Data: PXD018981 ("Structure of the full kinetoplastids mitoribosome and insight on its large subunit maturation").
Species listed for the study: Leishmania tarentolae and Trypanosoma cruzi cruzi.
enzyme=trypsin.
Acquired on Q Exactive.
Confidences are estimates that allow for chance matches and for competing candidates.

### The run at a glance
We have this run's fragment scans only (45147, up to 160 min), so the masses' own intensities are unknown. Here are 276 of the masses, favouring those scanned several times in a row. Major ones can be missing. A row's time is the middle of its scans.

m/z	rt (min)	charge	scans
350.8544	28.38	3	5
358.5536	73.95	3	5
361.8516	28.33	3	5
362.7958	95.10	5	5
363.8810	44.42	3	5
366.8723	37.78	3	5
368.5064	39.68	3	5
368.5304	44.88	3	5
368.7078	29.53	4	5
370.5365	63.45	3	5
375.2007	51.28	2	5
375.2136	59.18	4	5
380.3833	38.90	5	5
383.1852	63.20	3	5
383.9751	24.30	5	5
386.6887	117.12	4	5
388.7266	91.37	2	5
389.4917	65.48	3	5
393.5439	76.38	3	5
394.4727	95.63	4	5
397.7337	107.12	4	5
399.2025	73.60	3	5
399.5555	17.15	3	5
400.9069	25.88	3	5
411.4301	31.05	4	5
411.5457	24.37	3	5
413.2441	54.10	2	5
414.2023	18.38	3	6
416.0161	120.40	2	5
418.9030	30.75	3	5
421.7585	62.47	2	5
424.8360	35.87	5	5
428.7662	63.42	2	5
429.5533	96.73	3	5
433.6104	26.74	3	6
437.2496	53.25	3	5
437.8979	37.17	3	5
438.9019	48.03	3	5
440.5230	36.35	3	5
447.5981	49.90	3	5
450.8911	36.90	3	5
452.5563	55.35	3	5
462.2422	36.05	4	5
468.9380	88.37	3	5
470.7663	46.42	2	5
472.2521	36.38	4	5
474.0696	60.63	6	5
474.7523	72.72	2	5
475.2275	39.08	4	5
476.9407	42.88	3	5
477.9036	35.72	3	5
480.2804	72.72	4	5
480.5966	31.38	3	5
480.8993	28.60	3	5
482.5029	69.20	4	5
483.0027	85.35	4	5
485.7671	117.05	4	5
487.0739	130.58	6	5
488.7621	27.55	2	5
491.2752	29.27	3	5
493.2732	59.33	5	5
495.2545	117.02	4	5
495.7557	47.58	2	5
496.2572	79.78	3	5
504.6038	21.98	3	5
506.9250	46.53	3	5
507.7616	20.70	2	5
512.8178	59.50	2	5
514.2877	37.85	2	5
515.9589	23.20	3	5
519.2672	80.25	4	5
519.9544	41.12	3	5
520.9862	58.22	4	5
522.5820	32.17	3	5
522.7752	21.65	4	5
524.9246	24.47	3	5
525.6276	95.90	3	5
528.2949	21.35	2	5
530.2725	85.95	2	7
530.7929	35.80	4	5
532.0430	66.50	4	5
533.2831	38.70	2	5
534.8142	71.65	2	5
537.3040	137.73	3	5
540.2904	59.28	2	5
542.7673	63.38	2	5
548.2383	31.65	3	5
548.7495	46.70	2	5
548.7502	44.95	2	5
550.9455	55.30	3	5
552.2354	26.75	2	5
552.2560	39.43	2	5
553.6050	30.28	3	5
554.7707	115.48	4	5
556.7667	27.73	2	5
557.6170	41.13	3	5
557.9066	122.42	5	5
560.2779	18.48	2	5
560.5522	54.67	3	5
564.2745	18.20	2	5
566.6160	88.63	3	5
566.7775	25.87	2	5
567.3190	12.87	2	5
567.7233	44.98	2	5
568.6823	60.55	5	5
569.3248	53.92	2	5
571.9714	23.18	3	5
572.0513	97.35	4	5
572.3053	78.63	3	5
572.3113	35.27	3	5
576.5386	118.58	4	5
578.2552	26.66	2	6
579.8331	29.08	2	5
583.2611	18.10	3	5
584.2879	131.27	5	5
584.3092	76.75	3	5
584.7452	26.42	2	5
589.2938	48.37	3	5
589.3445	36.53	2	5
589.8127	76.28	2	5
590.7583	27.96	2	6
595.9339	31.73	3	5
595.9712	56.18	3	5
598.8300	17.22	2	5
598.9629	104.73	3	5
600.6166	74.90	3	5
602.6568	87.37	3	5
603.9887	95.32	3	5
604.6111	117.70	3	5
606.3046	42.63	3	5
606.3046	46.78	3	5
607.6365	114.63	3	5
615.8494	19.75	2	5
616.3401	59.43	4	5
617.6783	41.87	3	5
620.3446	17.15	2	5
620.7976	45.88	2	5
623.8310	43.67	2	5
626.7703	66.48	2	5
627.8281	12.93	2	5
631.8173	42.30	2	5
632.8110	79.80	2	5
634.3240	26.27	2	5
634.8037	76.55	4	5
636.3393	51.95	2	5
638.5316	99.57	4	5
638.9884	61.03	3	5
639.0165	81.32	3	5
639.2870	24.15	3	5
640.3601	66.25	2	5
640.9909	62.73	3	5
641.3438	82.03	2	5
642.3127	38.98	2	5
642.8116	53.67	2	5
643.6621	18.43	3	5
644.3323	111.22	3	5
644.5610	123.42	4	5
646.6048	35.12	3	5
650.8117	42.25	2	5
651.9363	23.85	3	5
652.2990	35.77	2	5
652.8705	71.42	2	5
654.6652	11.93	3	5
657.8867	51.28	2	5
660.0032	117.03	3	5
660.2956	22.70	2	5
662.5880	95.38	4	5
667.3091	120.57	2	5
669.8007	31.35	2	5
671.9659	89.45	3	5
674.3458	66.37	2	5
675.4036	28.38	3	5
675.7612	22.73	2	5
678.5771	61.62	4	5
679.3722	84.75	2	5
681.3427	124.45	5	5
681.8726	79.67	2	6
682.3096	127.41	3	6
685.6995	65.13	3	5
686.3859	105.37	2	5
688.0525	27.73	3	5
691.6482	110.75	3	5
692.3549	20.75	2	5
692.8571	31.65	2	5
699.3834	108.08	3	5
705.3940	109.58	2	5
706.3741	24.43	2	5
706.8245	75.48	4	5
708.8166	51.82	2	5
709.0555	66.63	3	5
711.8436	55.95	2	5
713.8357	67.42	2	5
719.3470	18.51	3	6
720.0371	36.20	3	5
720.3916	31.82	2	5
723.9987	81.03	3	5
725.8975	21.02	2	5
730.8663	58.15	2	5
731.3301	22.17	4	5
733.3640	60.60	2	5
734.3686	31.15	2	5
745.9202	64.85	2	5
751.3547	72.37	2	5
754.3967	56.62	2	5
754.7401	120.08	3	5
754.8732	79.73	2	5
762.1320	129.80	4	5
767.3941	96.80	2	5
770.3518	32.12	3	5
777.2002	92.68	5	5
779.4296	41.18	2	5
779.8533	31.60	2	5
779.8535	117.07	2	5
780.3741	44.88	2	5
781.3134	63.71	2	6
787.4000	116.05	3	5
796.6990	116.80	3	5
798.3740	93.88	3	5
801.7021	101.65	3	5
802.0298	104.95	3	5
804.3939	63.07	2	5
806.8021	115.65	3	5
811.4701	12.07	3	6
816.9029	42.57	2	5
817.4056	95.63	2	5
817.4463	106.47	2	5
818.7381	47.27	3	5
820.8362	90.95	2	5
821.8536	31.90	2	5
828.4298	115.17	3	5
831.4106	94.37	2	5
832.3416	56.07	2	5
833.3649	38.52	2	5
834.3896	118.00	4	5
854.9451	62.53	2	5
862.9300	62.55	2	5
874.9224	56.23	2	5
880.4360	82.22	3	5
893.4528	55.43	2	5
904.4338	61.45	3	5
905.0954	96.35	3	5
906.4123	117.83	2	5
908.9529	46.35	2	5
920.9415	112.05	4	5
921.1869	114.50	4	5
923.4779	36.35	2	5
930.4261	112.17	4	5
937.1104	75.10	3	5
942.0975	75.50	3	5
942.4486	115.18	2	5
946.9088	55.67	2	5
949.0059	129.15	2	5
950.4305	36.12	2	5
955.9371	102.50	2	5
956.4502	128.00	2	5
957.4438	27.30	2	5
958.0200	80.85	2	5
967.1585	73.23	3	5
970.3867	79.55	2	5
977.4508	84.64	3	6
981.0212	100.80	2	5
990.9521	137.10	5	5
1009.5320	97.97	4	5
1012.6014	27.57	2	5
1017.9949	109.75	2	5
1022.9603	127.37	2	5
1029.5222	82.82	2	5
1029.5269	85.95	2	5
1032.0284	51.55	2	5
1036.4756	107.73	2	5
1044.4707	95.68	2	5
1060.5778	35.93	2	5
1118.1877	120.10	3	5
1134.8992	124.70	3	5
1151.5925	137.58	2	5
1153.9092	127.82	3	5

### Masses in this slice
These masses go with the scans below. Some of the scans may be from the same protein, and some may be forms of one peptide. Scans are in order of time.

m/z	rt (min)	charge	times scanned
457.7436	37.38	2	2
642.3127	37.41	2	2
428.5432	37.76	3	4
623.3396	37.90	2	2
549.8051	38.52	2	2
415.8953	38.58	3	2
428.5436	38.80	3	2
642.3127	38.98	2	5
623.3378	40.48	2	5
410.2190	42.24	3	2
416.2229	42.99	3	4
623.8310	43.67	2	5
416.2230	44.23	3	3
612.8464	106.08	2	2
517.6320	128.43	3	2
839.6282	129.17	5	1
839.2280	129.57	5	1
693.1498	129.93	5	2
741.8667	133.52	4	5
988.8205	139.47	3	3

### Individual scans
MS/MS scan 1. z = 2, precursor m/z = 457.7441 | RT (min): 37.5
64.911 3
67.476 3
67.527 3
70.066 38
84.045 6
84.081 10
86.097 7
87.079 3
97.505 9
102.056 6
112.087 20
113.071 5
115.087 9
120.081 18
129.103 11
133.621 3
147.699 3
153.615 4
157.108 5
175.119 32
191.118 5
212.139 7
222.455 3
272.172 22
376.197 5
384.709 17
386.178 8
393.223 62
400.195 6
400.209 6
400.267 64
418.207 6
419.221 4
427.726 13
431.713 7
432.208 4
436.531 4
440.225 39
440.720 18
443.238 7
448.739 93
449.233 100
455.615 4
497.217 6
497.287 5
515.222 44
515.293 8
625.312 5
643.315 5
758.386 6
Match: ENRDKPR
Certainty: probable, 95%
Peak identities: [(70.07, "imm P"), (84.05, "imm E-H2O"), (84.08, "imm K-NH3"), (102.06, "a_1"), (112.09, "imm R-NH3"), (157.11, "y_1-H2O"), (175.12, "y_1"), (272.17, "y_2"), (384.71, "y_6-NH3²⁺"), (386.18, "internal NRD"), (393.22, "y_6²⁺"), (400.20, "b_3"), (400.27, "y_3"), (448.74, "parent-H2O²⁺"), (449.23, "parent-NH3²⁺"), (497.29, "y_4-H2O"), (515.22, "b_4"), (515.29, "y_4"), (625.31, "b_5-H2O"), (643.32, "b_5")]

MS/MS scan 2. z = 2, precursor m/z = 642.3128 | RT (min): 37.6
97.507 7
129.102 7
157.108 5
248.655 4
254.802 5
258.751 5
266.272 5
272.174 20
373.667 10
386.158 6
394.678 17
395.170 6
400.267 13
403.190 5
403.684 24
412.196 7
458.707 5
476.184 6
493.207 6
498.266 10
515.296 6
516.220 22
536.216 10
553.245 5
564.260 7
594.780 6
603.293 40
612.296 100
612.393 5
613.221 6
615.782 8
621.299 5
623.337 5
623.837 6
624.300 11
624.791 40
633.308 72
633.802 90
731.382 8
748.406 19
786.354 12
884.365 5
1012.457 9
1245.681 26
Match: FALENRDKPR plus a calcium ion in place of two protons (+37.947 Da), site not determined
Certainty: uncertain, 40%
Peak identities: [(157.11, "y_1-H2O"), (272.17, "y_2"), (400.27, "y_3"), (403.19, "y_6-H2O²⁺"), (403.68, "y_6-NH3²⁺"), (412.20, "y_6²⁺"), (536.22, "y_4-NH3"), (553.25, "y_4"), (633.31, "parent-H2O²⁺"), (633.80, "parent-NH3²⁺"), (731.38, "b_6"), (884.37, "b_7"), (1012.46, "b_8")]

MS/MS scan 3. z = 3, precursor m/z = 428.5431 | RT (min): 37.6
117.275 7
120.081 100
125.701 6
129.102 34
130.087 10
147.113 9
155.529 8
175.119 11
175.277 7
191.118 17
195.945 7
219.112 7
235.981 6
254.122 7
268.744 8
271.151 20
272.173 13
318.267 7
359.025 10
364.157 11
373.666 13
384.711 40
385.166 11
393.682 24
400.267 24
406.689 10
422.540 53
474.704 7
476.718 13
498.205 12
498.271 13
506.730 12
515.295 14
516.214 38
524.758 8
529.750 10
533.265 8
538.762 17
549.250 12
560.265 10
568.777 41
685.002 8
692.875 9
Compared with scan 1, the neutral mass is about 369.13 Da heavier. The peaks in common include scan 1's y_1, y_2, y_3 and y_4.
Match: FALENRDKPR with a calcium ion in place of two protons (+37.947 Da); the site is not settled
Certainty: probable, 90%
Peak identities: [(120.08, "imm F"), (175.12, "y_1"), (191.12, "a_2"), (219.11, "b_2"), (271.15, "internal NR"), (272.17, "y_2"), (384.71, "y_6-NH3²⁺"), (385.17, "b_6²⁺"), (400.27, "y_3"), (422.54, "parent-H2O³⁺"), (476.72, "y_7²⁺"), (498.27, "y_4-NH3"), (506.73, "b_8²⁺"), (515.30, "y_4"), (533.27, "y_8²⁺"), (560.27, "y_9-NH3²⁺"), (568.78, "y_9²⁺")]

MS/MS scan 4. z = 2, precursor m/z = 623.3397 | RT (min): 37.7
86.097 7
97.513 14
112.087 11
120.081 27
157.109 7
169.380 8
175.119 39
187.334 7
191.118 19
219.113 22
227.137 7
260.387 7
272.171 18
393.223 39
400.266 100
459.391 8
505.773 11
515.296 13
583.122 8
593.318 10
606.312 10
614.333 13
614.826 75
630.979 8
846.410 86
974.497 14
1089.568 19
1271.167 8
Compared with scan 3, the neutral mass is about 37.94 Da lighter. The peaks in common include that scan's b_2, y_1, y_2, y_3 and y_4.
Match: FALENRDKPR
Certainty: secure, 99%
Peak identities: [(86.10, "imm L/I"), (112.09, "imm R-NH3"), (120.08, "imm F"), (157.11, "y_1-H2O"), (175.12, "y_1"), (191.12, "a_2"), (219.11, "b_2"), (272.17, "y_2"), (393.22, "y_6²⁺"), (400.27, "y_3"), (505.77, "y_8-NH3²⁺"), (515.30, "y_4"), (614.33, "parent-H2O²⁺"), (614.83, "parent-NH3²⁺"), (846.41, "b_7"), (974.50, "b_8")]

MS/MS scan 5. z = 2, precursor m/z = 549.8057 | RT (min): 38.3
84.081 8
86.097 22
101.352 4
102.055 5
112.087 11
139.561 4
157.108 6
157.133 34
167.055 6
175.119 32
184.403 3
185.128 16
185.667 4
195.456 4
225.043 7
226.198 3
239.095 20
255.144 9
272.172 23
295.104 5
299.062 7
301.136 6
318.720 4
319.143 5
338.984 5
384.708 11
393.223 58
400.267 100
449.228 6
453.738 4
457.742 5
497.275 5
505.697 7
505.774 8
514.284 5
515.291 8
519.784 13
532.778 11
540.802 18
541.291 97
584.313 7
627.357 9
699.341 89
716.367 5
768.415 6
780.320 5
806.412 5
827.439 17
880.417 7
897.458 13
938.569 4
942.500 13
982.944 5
Against scan 4, this peptide measures about 147.07 Da lighter. Recurring here: scan 4's y_1, y_2, y_3, y_4 and y_6²⁺. Moved by the same mass: scan 4's b_7 to 699.34 (b_6 here), b_8 to 827.44 (b_7 here).
Match: ALENRDKPR
Certainty: secure, 99%
Peak identities: [(84.08, "imm K-NH3"), (86.10, "imm L/I"), (102.06, "imm E"), (112.09, "imm R-NH3"), (157.11, "y_1-H2O"), (157.13, "a_2"), (175.12, "y_1"), (185.13, "b_2"), (255.14, "y_2-NH3"), (272.17, "y_2"), (384.71, "y_6-NH3²⁺"), (393.22, "y_6²⁺"), (400.27, "y_3"), (449.23, "y_7-NH3²⁺"), (453.74, "b_8-H2O²⁺"), (457.74, "y_7²⁺"), (505.77, "y_8-NH3²⁺"), (514.28, "y_8²⁺"), (515.29, "y_4"), (540.80, "parent-H2O²⁺"), (541.29, "parent-NH3²⁺"), (584.31, "b_5"), (699.34, "b_6"), (768.42, "y_6-NH3"), (827.44, "b_7"), (897.46, "y_7-NH3")]

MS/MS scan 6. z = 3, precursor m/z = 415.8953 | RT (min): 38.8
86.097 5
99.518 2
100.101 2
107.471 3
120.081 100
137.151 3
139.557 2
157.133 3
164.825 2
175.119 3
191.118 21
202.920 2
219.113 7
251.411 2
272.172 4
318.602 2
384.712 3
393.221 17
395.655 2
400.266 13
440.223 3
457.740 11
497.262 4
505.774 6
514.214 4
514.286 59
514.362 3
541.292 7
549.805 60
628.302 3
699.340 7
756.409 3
Same neutral mass as scan 4, in a different charge state. Recurring here: that scan's b_2, y_1, y_2, y_3 and y_6²⁺.
Match: FALENRDKPR
Certainty: secure, 99%
Peak identities: [(86.10, "imm L/I"), (120.08, "imm F"), (175.12, "y_1"), (191.12, "a_2"), (219.11, "b_2"), (272.17, "y_2"), (384.71, "y_6-NH3²⁺"), (393.22, "y_6²⁺"), (400.27, "y_3"), (457.74, "y_7²⁺"), (505.77, "y_8-NH3²⁺"), (514.29, "y_8²⁺"), (541.29, "y_9-NH3²⁺"), (549.81, "y_9²⁺")]

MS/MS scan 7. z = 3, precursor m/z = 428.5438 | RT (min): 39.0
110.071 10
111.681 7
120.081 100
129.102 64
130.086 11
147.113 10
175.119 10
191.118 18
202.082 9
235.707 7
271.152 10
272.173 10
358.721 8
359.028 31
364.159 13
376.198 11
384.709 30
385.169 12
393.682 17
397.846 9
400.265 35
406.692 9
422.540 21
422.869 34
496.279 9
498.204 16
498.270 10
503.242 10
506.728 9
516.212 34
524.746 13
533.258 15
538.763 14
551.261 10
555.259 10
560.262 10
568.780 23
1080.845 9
The same precursor as scan 3. The peaks in common include scan 3's b_6²⁺, b_8²⁺, y_1, y_2, y_3, y_8²⁺ and y_9²⁺.
Match: FALENRDKPR, carrying a calcium ion in place of two protons (+37.947 Da) at an undetermined site
Certainty: probable, 90%
Peak identities: [(120.08, "imm F"), (175.12, "y_1"), (191.12, "a_2"), (271.15, "internal NR"), (272.17, "y_2"), (384.71, "y_6-NH3²⁺"), (385.17, "b_6²⁺"), (400.27, "y_3"), (422.54, "parent-H2O³⁺"), (422.87, "parent-NH3³⁺"), (498.27, "y_4-NH3"), (506.73, "b_8²⁺"), (524.75, "y_8-NH3²⁺"), (533.26, "y_8²⁺"), (555.26, "b_9²⁺"), (560.26, "y_9-NH3²⁺"), (568.78, "y_9²⁺")]

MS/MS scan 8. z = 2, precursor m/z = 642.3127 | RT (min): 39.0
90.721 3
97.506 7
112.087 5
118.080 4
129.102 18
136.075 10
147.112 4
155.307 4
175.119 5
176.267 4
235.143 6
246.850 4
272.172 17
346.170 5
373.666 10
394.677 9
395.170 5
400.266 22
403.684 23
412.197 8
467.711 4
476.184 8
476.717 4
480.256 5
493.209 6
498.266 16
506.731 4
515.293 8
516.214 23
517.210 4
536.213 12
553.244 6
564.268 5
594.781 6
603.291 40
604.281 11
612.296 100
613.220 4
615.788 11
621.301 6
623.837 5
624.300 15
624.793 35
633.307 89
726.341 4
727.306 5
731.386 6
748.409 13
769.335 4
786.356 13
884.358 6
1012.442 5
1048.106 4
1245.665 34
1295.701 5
The same neutral mass as scan 7, at another charge and at about the same time. Shared peaks include that scan's b_8²⁺, y_1, y_2 and y_3.
Match: FALENRDKPR, carrying a calcium ion in place of two protons (+37.947 Da) at an undetermined site
Certainty: probable, 90%
Peak identities: [(112.09, "imm R-NH3"), (175.12, "y_1"), (272.17, "y_2"), (400.27, "y_3"), (467.71, "y_7-H2O²⁺"), (476.72, "y_7²⁺"), (498.27, "y_4-NH3"), (506.73, "b_8²⁺"), (515.29, "y_4"), (633.31, "parent-H2O²⁺"), (769.34, "b_6"), (884.36, "b_7"), (1012.44, "b_8")]

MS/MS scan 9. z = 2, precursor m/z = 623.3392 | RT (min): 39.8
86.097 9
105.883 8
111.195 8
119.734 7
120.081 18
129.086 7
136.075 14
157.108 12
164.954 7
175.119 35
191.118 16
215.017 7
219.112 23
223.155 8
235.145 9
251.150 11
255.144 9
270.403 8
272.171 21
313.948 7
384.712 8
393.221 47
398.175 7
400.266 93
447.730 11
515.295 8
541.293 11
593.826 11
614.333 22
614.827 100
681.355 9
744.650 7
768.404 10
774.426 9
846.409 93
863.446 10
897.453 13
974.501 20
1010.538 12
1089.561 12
Same neutral mass as scan 6, at another charge. The peaks in common include that scan's b_2, y_1, y_2, y_3 and y_6²⁺.
Match: FALENRDKPR
Certainty: secure, 99%
Peak identities: [(86.10, "imm L/I"), (120.08, "imm F"), (157.11, "y_1-H2O"), (175.12, "y_1"), (191.12, "a_2"), (219.11, "b_2"), (255.14, "y_2-NH3"), (272.17, "y_2"), (384.71, "y_6-NH3²⁺"), (393.22, "y_6²⁺"), (400.27, "y_3"), (515.30, "y_4"), (541.29, "y_9-NH3²⁺"), (614.33, "parent-H2O²⁺"), (614.83, "parent-NH3²⁺"), (768.40, "y_6-NH3"), (846.41, "b_7"), (897.45, "y_7-NH3"), (974.50, "b_8"), (1010.54, "y_8-NH3")]

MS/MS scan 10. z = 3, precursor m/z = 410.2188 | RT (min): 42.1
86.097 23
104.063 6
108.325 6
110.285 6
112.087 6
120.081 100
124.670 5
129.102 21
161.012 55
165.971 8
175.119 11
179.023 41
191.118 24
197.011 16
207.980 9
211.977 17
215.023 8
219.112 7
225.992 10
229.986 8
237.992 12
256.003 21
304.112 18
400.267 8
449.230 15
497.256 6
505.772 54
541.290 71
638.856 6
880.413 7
Compared with scan 9, this peptide measures about 17.03 Da lighter. Recurring here: scan 9's b_2, y_1 and y_3.
Match: FALEN(-nh3)RDKPR
Certainty: favoured, 70%
Peak identities: [(86.10, "imm L/I"), (112.09, "imm R-NH3"), (120.08, "imm F"), (175.12, "y_1"), (191.12, "a_2"), (219.11, "b_2"), (400.27, "y_3"), (449.23, "y_7²⁺"), (497.26, "y_8-NH3²⁺"), (505.77, "y_8²⁺"), (541.29, "y_9²⁺")]

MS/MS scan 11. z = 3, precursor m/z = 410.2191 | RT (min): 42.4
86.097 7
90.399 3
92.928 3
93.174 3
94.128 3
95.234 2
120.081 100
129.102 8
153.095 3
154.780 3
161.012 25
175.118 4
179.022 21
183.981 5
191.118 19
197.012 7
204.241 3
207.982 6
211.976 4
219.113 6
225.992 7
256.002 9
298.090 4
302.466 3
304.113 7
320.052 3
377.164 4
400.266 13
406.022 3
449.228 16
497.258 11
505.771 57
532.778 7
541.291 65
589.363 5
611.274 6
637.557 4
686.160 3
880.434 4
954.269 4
Against scan 9, this peptide measures about 17.03 Da lighter. The peaks in common include that scan's b_2, y_1 and y_3.
Match: FALEN(-nh3)RDKPR
Certainty: favoured, 70%
Peak identities: [(86.10, "imm L/I"), (120.08, "imm F"), (175.12, "y_1"), (191.12, "a_2"), (219.11, "b_2"), (400.27, "y_3"), (449.23, "y_7²⁺"), (497.26, "y_8-NH3²⁺"), (505.77, "y_8²⁺"), (532.78, "y_9-NH3²⁺"), (541.29, "y_9²⁺"), (880.43, "y_7-NH3")]

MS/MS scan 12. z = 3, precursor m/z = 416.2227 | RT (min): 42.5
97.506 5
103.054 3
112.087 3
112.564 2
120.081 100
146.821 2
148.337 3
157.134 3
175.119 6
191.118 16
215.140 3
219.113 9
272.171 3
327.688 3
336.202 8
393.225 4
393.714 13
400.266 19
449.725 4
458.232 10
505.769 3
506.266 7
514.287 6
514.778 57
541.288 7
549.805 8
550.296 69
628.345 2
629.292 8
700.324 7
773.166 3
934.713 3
Relative to scan 4, the neutral mass is about 0.98 Da heavier. Recurring here: scan 4's b_2, y_1, y_2 and y_3. Shifted by that mass, divided by the ion's charge: that scan's y_6²⁺ to 393.71.
Match: FALEN(deam)RDKPR
Certainty: secure, 99%
Peak identities: [(112.09, "imm R-NH3"), (120.08, "imm F"), (175.12, "y_1"), (191.12, "a_2"), (219.11, "b_2"), (272.17, "y_2"), (327.69, "y_5-NH3²⁺"), (336.20, "y_5²⁺"), (393.71, "y_6²⁺"), (400.27, "y_3"), (449.73, "y_7-NH3²⁺"), (458.23, "y_7²⁺"), (505.77, "y_8-H2O²⁺"), (506.27, "y_8-NH3²⁺"), (514.78, "y_8²⁺"), (541.29, "y_9-H2O²⁺"), (550.30, "y_9²⁺")]

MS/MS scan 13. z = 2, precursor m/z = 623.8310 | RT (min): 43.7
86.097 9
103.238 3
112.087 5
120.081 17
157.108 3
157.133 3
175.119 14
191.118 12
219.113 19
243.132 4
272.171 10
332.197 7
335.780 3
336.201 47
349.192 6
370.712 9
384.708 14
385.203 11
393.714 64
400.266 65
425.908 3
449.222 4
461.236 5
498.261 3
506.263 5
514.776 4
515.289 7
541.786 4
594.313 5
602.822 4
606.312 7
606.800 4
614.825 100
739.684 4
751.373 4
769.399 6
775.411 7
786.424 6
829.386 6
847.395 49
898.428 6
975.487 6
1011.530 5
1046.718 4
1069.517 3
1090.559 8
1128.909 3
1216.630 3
Same neutral mass as scan 12, at another charge. Shared peaks include that scan's b_2, y_1, y_2, y_3, y_5²⁺, y_6²⁺ and y_8²⁺.
Match: FALEN(deam)RDKPR
Certainty: secure, 99%
Peak identities: [(86.10, "imm L/I"), (112.09, "imm R-NH3"), (120.08, "imm F"), (157.11, "y_1-H2O"), (175.12, "y_1"), (191.12, "a_2"), (219.11, "b_2"), (243.13, "internal LE"), (272.17, "y_2"), (332.20, "b_3"), (336.20, "y_5²⁺"), (384.71, "y_6-H2O²⁺"), (385.20, "y_6-NH3²⁺"), (393.71, "y_6²⁺"), (400.27, "y_3"), (461.24, "b_4"), (506.26, "y_8-NH3²⁺"), (514.78, "y_8²⁺"), (515.29, "y_4"), (541.79, "y_9-NH3²⁺"), (614.83, "parent-H2O²⁺"), (769.40, "y_6-NH3"), (786.42, "y_6"), (829.39, "b_7-H2O"), (847.40, "b_7"), (975.49, "b_8"), (1011.53, "y_8-NH3")]

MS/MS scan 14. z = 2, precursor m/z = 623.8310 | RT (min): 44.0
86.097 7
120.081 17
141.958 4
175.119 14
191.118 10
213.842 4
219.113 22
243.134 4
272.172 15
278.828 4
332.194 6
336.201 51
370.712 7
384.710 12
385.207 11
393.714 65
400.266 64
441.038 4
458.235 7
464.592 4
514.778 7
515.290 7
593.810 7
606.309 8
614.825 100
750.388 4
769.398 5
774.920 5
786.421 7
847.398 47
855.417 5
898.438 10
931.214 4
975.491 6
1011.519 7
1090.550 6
The same precursor as scan 13 and at about the same time. Shared peaks include that scan's y_1, y_2, y_3, y_4, y_5²⁺, y_6, y_6²⁺ and y_8²⁺.
Match: FALEN(deam)RDKPR
Certainty: secure, 99%
Peak identities: [(86.10, "imm L/I"), (120.08, "imm F"), (175.12, "y_1"), (191.12, "a_2"), (219.11, "b_2"), (243.13, "internal LE"), (272.17, "y_2"), (332.19, "b_3"), (336.20, "y_5²⁺"), (384.71, "y_6-H2O²⁺"), (393.71, "y_6²⁺"), (400.27, "y_3"), (458.24, "y_7²⁺"), (514.78, "y_8²⁺"), (515.29, "y_4"), (614.83, "parent-H2O²⁺"), (769.40, "y_6-NH3"), (786.42, "y_6"), (847.40, "b_7"), (898.44, "y_7-NH3"), (975.49, "b_8"), (1011.52, "y_8-NH3")]

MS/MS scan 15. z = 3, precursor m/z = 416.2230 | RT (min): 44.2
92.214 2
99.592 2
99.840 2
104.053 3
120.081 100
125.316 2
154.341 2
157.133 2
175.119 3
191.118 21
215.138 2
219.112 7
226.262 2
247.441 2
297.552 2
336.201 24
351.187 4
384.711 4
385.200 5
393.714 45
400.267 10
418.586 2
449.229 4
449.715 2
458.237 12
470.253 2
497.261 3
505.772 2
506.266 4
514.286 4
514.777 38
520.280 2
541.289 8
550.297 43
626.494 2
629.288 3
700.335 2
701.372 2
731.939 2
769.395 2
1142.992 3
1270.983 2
The same neutral mass as scan 13, at another charge. Shared peaks include scan 13's b_2, y_1, y_3, y_5²⁺, y_6²⁺ and y_8²⁺.
Match: FALEN(deam)RDKPR
Certainty: secure, 99%
Peak identities: [(120.08, "imm F"), (175.12, "y_1"), (191.12, "a_2"), (219.11, "b_2"), (336.20, "y_5²⁺"), (384.71, "y_6-H2O²⁺"), (385.20, "y_6-NH3²⁺"), (393.71, "y_6²⁺"), (400.27, "y_3"), (449.23, "y_7-H2O²⁺"), (458.24, "y_7²⁺"), (505.77, "y_8-H2O²⁺"), (506.27, "y_8-NH3²⁺"), (514.78, "y_8²⁺"), (541.29, "y_9-H2O²⁺"), (550.30, "y_9²⁺"), (769.40, "y_6-NH3")]

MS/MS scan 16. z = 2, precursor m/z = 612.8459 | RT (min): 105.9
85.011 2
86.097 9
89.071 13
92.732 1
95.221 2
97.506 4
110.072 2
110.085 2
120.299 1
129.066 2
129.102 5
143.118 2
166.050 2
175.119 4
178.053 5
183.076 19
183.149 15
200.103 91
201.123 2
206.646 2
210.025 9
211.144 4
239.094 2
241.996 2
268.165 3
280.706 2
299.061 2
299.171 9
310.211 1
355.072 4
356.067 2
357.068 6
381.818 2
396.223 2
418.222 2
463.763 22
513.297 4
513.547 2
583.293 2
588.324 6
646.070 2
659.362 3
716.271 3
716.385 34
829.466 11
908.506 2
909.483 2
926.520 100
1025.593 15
Match: AQVPIGAGLGWR
Certainty: secure, 99%
Peak identities: [(86.10, "imm L/I"), (129.07, "internal GA"), (175.12, "y_1"), (183.08, "b_2-NH3"), (183.15, "internal PI-CO"), (200.10, "b_2"), (211.14, "internal PI"), (268.17, "internal PIG"), (299.17, "b_3"), (310.21, "internal VPI"), (396.22, "b_4"), (418.22, "y_3"), (463.76, "y_9²⁺"), (513.30, "y_10²⁺"), (588.32, "y_5"), (659.36, "y_6"), (716.39, "y_7"), (829.47, "y_8"), (926.52, "y_9"), (1025.59, "y_10")]

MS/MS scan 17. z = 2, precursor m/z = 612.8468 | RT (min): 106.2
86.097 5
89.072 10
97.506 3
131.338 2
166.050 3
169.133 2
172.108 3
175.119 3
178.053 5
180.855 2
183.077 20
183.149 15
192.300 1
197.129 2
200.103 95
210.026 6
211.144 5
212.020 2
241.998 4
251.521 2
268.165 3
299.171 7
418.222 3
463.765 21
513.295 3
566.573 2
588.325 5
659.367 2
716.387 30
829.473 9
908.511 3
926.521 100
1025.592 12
The same precursor as scan 16 and at about the same time. Shared peaks include that scan's y_5, y_6, y_7, y_8, y_9, y_9²⁺, y_10 and y_10²⁺.
Match: AQVPIGAGLGWR
Certainty: secure, 99%
Peak identities: [(86.10, "imm L/I"), (169.13, "internal VP-CO"), (172.11, "a_2"), (175.12, "y_1"), (183.08, "b_2-NH3"), (183.15, "internal PI-CO"), (197.13, "internal VP"), (200.10, "b_2"), (211.14, "internal PI"), (268.17, "internal PIG"), (299.17, "b_3"), (418.22, "y_3"), (463.77, "y_9²⁺"), (513.30, "y_10²⁺"), (588.33, "y_5"), (659.37, "y_6"), (716.39, "y_7"), (829.47, "y_8"), (926.52, "y_9"), (1025.59, "y_10")]

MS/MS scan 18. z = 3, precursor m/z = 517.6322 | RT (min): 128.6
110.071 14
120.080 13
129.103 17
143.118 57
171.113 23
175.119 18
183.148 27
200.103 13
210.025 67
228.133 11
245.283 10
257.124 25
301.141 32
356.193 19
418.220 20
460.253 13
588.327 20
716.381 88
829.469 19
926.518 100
Compared with scan 17, this peptide measures about 326.20 Da heavier. The peaks in common include scan 17's y_1, y_3, y_5, y_7, y_8 and y_9.
Match: GIVGAQVPIGAGLGWR
Certainty: probable, 90%
Peak identities: [(143.12, "a_2"), (171.11, "b_2"), (175.12, "y_1"), (200.10, "internal AQ"), (228.13, "internal QV"), (257.12, "internal GAQ"), (356.19, "internal VGAQ"), (418.22, "y_3"), (588.33, "y_5"), (716.38, "y_7"), (829.47, "y_8"), (926.52, "y_9")]

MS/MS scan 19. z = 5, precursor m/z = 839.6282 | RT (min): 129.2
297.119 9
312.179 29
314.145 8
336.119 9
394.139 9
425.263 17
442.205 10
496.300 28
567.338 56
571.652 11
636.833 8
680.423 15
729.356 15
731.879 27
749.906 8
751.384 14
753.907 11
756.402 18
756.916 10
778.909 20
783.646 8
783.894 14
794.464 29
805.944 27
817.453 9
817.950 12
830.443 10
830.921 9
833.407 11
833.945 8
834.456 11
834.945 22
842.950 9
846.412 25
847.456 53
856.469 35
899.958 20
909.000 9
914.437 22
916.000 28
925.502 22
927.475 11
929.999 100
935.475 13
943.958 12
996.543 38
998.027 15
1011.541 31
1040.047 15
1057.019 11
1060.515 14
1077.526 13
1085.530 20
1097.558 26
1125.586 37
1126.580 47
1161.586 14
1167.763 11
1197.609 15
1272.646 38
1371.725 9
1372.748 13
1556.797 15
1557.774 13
Match: FALENRDKPRNVAVTFYGDGAANQGQVFEAMNIAAIHR via the M+3 peak
Certainty: secure, 99%
Peak identities: [(312.18, "y_2"), (314.15, "internal ANQ"), (336.12, "internal YGD"), (425.26, "y_3"), (496.30, "y_4"), (567.34, "y_5"), (636.83, "y_11²⁺"), (680.42, "y_6"), (756.40, "b_13²⁺"), (778.91, "y_14²⁺"), (794.46, "y_7"), (805.94, "b_14²⁺"), (846.41, "b_7"), (847.46, "b_15-H2O²⁺"), (856.47, "b_15²⁺"), (899.96, "y_16²⁺"), (925.50, "y_8"), (930.00, "b_16²⁺"), (935.48, "y_17²⁺"), (996.54, "y_9"), (1011.54, "b_17²⁺"), (1040.05, "b_18²⁺"), (1057.02, "y_20²⁺"), (1085.53, "y_21²⁺"), (1097.56, "b_19²⁺"), (1125.59, "y_10"), (1126.58, "y_10 iso1"), (1161.59, "b_21²⁺"), (1272.65, "y_11"), (1371.73, "y_12"), (1556.80, "y_14")]

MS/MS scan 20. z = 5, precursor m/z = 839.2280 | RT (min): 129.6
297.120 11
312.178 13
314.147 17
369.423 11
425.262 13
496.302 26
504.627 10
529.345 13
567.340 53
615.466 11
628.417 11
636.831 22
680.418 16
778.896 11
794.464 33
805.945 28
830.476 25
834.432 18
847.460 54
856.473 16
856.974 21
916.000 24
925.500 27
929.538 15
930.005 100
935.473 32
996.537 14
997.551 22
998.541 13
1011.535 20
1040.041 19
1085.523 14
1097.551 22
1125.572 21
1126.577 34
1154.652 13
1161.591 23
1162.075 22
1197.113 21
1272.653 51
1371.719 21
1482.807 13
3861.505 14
Match: FALENRDKPRNVAVTFYGDGAANQGQVFEAMNIAAIHR via the M+1 peak
Certainty: secure, 99%
Peak identities: [(312.18, "y_2"), (314.15, "internal ANQ"), (425.26, "y_3"), (496.30, "y_4"), (567.34, "y_5"), (636.83, "y_11²⁺"), (680.42, "y_6"), (778.90, "y_14²⁺"), (794.46, "y_7"), (805.95, "b_14²⁺"), (834.43, "y_15-NH3²⁺"), (847.46, "b_15-H2O²⁺"), (856.47, "b_15²⁺"), (856.97, "b_15²⁺ iso1"), (925.50, "y_8"), (930.01, "b_16²⁺"), (935.47, "y_17²⁺"), (996.54, "y_9"), (1011.54, "b_17²⁺"), (1040.04, "b_18²⁺"), (1085.52, "y_21²⁺"), (1097.55, "b_19²⁺"), (1125.57, "y_10"), (1126.58, "y_10 iso1"), (1161.59, "b_21²⁺"), (1197.11, "b_22²⁺"), (1272.65, "y_11"), (1371.72, "y_12")]

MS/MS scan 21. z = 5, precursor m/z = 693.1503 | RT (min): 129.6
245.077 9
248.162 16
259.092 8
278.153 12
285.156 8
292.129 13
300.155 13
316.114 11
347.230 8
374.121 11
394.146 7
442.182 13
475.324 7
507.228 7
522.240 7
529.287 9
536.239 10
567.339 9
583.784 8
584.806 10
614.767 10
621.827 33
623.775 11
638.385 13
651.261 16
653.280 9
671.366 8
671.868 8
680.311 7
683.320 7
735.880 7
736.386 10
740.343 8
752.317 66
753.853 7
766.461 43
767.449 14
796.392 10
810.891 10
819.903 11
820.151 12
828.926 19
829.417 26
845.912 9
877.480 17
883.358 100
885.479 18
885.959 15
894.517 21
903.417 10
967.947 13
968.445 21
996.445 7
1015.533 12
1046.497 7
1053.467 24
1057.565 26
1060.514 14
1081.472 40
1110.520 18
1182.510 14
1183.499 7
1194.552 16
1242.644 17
Match: no peptide assigned

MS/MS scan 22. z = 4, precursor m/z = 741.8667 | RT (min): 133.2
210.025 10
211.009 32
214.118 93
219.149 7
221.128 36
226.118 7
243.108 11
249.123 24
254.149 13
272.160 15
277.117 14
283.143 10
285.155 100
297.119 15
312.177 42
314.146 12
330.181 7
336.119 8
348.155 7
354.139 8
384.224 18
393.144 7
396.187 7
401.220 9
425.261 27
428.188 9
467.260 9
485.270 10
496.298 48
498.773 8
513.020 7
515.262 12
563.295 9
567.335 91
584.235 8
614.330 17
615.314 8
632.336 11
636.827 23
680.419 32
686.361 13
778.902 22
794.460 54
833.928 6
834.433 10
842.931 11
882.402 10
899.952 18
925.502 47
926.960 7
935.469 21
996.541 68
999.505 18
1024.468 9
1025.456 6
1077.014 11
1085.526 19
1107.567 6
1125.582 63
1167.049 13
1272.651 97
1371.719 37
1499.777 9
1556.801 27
Match: NVAVTFYGDGAANQGQVFEAMNIAAIHR
Certainty: secure, 99%
Peak identities: [(214.12, "b_2"), (221.13, "internal TF-CO"), (243.11, "internal NQ"), (249.12, "internal TF"), (254.15, "internal AVT-H2O"), (272.16, "internal AVT"), (277.12, "internal FE"), (285.16, "b_3"), (312.18, "y_2"), (314.15, "internal ANQ"), (336.12, "internal YGD"), (348.16, "internal FEA"), (384.22, "b_4"), (425.26, "y_3"), (428.19, "internal NQGQ"), (467.26, "b_5-H2O"), (485.27, "b_5"), (496.30, "y_4"), (498.77, "y_9²⁺"), (563.30, "y_10²⁺"), (567.34, "y_5"), (614.33, "b_6-H2O"), (615.31, "b_6-NH3"), (632.34, "b_6"), (636.83, "y_11²⁺"), (680.42, "y_6"), (686.36, "y_12²⁺"), (778.90, "y_14²⁺"), (794.46, "y_7"), (833.93, "y_15-H2O²⁺"), (834.43, "y_15-H2O²⁺ iso1"), (842.93, "y_15²⁺"), (899.95, "y_16²⁺"), (925.50, "y_8"), (926.96, "y_17-NH3²⁺"), (935.47, "y_17²⁺"), (996.54, "y_9"), (999.51, "y_19²⁺"), (1024.47, "b_10"), (1077.01, "y_21-NH3²⁺"), (1085.53, "y_21²⁺"), (1107.57, "y_10-H2O"), (1125.58, "y_10"), (1167.05, "y_22²⁺"), (1272.65, "y_11"), (1371.72, "y_12"), (1499.78, "y_13"), (1556.80, "y_14")]

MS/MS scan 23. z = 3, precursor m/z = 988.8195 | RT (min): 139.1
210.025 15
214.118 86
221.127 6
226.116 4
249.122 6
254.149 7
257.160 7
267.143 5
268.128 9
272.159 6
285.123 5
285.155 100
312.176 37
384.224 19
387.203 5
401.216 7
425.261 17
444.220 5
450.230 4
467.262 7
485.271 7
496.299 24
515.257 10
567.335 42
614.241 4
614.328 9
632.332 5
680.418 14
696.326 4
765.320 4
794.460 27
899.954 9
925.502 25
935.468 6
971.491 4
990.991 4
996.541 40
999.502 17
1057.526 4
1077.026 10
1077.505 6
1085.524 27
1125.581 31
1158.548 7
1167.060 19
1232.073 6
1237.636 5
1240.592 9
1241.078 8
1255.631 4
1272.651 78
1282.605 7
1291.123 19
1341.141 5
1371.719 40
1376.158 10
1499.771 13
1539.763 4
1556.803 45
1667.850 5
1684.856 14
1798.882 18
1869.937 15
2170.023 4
Same neutral mass as scan 22, at another charge, but 6 min later. The peaks in common include scan 22's y_12, y_13, y_14, y_16²⁺, y_17²⁺, y_19²⁺, y_21²⁺ and y_22²⁺.
Match: NVAVTFYGDGAANQGQVFEAMNIAAIHR
Certainty: secure, 99%
Peak identities: [(214.12, "b_2"), (221.13, "internal TF-CO"), (249.12, "internal TF"), (254.15, "internal AVT-H2O"), (257.16, "a_3"), (267.14, "b_3-H2O"), (268.13, "b_3-NH3"), (272.16, "internal AVT"), (285.16, "b_3"), (312.18, "y_2"), (384.22, "b_4"), (425.26, "y_3"), (467.26, "b_5-H2O"), (485.27, "b_5"), (496.30, "y_4"), (567.34, "y_5"), (614.33, "b_6-H2O"), (632.33, "b_6"), (680.42, "y_6"), (794.46, "y_7"), (899.95, "y_16²⁺"), (925.50, "y_8"), (935.47, "y_17²⁺"), (990.99, "y_19-NH3²⁺"), (996.54, "y_9"), (999.50, "y_19²⁺"), (1077.51, "b_11-H2O"), (1085.52, "y_21²⁺"), (1125.58, "y_10"), (1158.55, "y_22-NH3²⁺"), (1167.06, "y_22²⁺"), (1232.07, "y_23-NH3²⁺"), (1240.59, "y_23²⁺"), (1255.63, "y_11-NH3"), (1272.65, "y_11"), (1282.61, "y_24-NH3²⁺"), (1291.12, "y_24²⁺"), (1371.72, "y_12"), (1376.16, "y_26²⁺"), (1499.77, "y_13"), (1539.76, "y_14-NH3"), (1556.80, "y_14"), (1684.86, "y_15"), (1798.88, "y_16"), (1869.94, "y_17"), (2170.02, "y_21")]

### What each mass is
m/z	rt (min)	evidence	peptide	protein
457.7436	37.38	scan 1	ENRDKPR	Pyruvate dehydrogenase E1 component subunit alpha (O96865)
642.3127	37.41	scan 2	FALENRDKPR, carrying a calcium ion in place of two protons (+37.947 Da) at an undetermined site (only a guess)	Pyruvate dehydrogenase E1 component subunit alpha (O96865), if the peptide is right
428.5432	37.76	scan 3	FALENRDKPR, carrying a calcium ion in place of two protons (+37.947 Da) at an undetermined site	Pyruvate dehydrogenase E1 component subunit alpha (O96865)
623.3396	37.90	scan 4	FALENRDKPR	Pyruvate dehydrogenase E1 component subunit alpha (O96865)
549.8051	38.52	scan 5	ALENRDKPR	Pyruvate dehydrogenase E1 component subunit alpha (O96865)
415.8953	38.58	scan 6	FALENRDKPR	Pyruvate dehydrogenase E1 component subunit alpha (O96865)
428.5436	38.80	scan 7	FALENRDKPR + a calcium ion in place of two protons (+37.947 Da) (site open)	Pyruvate dehydrogenase E1 component subunit alpha (O96865)
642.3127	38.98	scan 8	FALENRDKPR plus a calcium ion in place of two protons (+37.947 Da), site not determined	Pyruvate dehydrogenase E1 component subunit alpha (O96865)
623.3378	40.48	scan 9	FALENRDKPR	Pyruvate dehydrogenase E1 component subunit alpha (O96865)
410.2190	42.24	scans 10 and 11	FALEN(-nh3)RDKPR (uncertain)	Pyruvate dehydrogenase E1 component subunit alpha (O96865), if the peptide is right
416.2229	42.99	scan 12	FALEN(deam)RDKPR	Pyruvate dehydrogenase E1 component subunit alpha (O96865)
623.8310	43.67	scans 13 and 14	FALEN(deam)RDKPR	Pyruvate dehydrogenase E1 component subunit alpha (O96865)
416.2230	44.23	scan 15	FALEN(deam)RDKPR	Pyruvate dehydrogenase E1 component subunit alpha (O96865)
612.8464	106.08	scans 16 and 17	AQVPIGAGLGWR	Pyruvate dehydrogenase E1 component subunit alpha (O96865)
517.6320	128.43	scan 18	GIVGAQVPIGAGLGWR	Pyruvate dehydrogenase E1 component subunit alpha (O96865)
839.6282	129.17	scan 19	FALENRDKPRNVAVTFYGDGAANQGQVFEAMNIAAIHR via the M+3 peak	Pyruvate dehydrogenase E1 component subunit alpha (O96865)
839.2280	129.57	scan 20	FALENRDKPRNVAVTFYGDGAANQGQVFEAMNIAAIHR via the M+1 peak	Pyruvate dehydrogenase E1 component subunit alpha (O96865)
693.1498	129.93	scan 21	unlabelled	-
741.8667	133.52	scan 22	NVAVTFYGDGAANQGQVFEAMNIAAIHR	Pyruvate dehydrogenase E1 component subunit alpha (O96865)
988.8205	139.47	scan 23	NVAVTFYGDGAANQGQVFEAMNIAAIHR	Pyruvate dehydrogenase E1 component subunit alpha (O96865)

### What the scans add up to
- Scans 1, 3, 4, 5, 6, 7, 8, 9, 12, 13, 14, 15, 16, 17, 18, 19, 20, 22 and 23: 7 peptides of Pyruvate dehydrogenase E1 component subunit alpha (C3747_2g671, O96865, Trypanosoma cruzi). These scans cover residues 153-206 of its 378 residues. Scans 2, 10 and 11 may belong here too.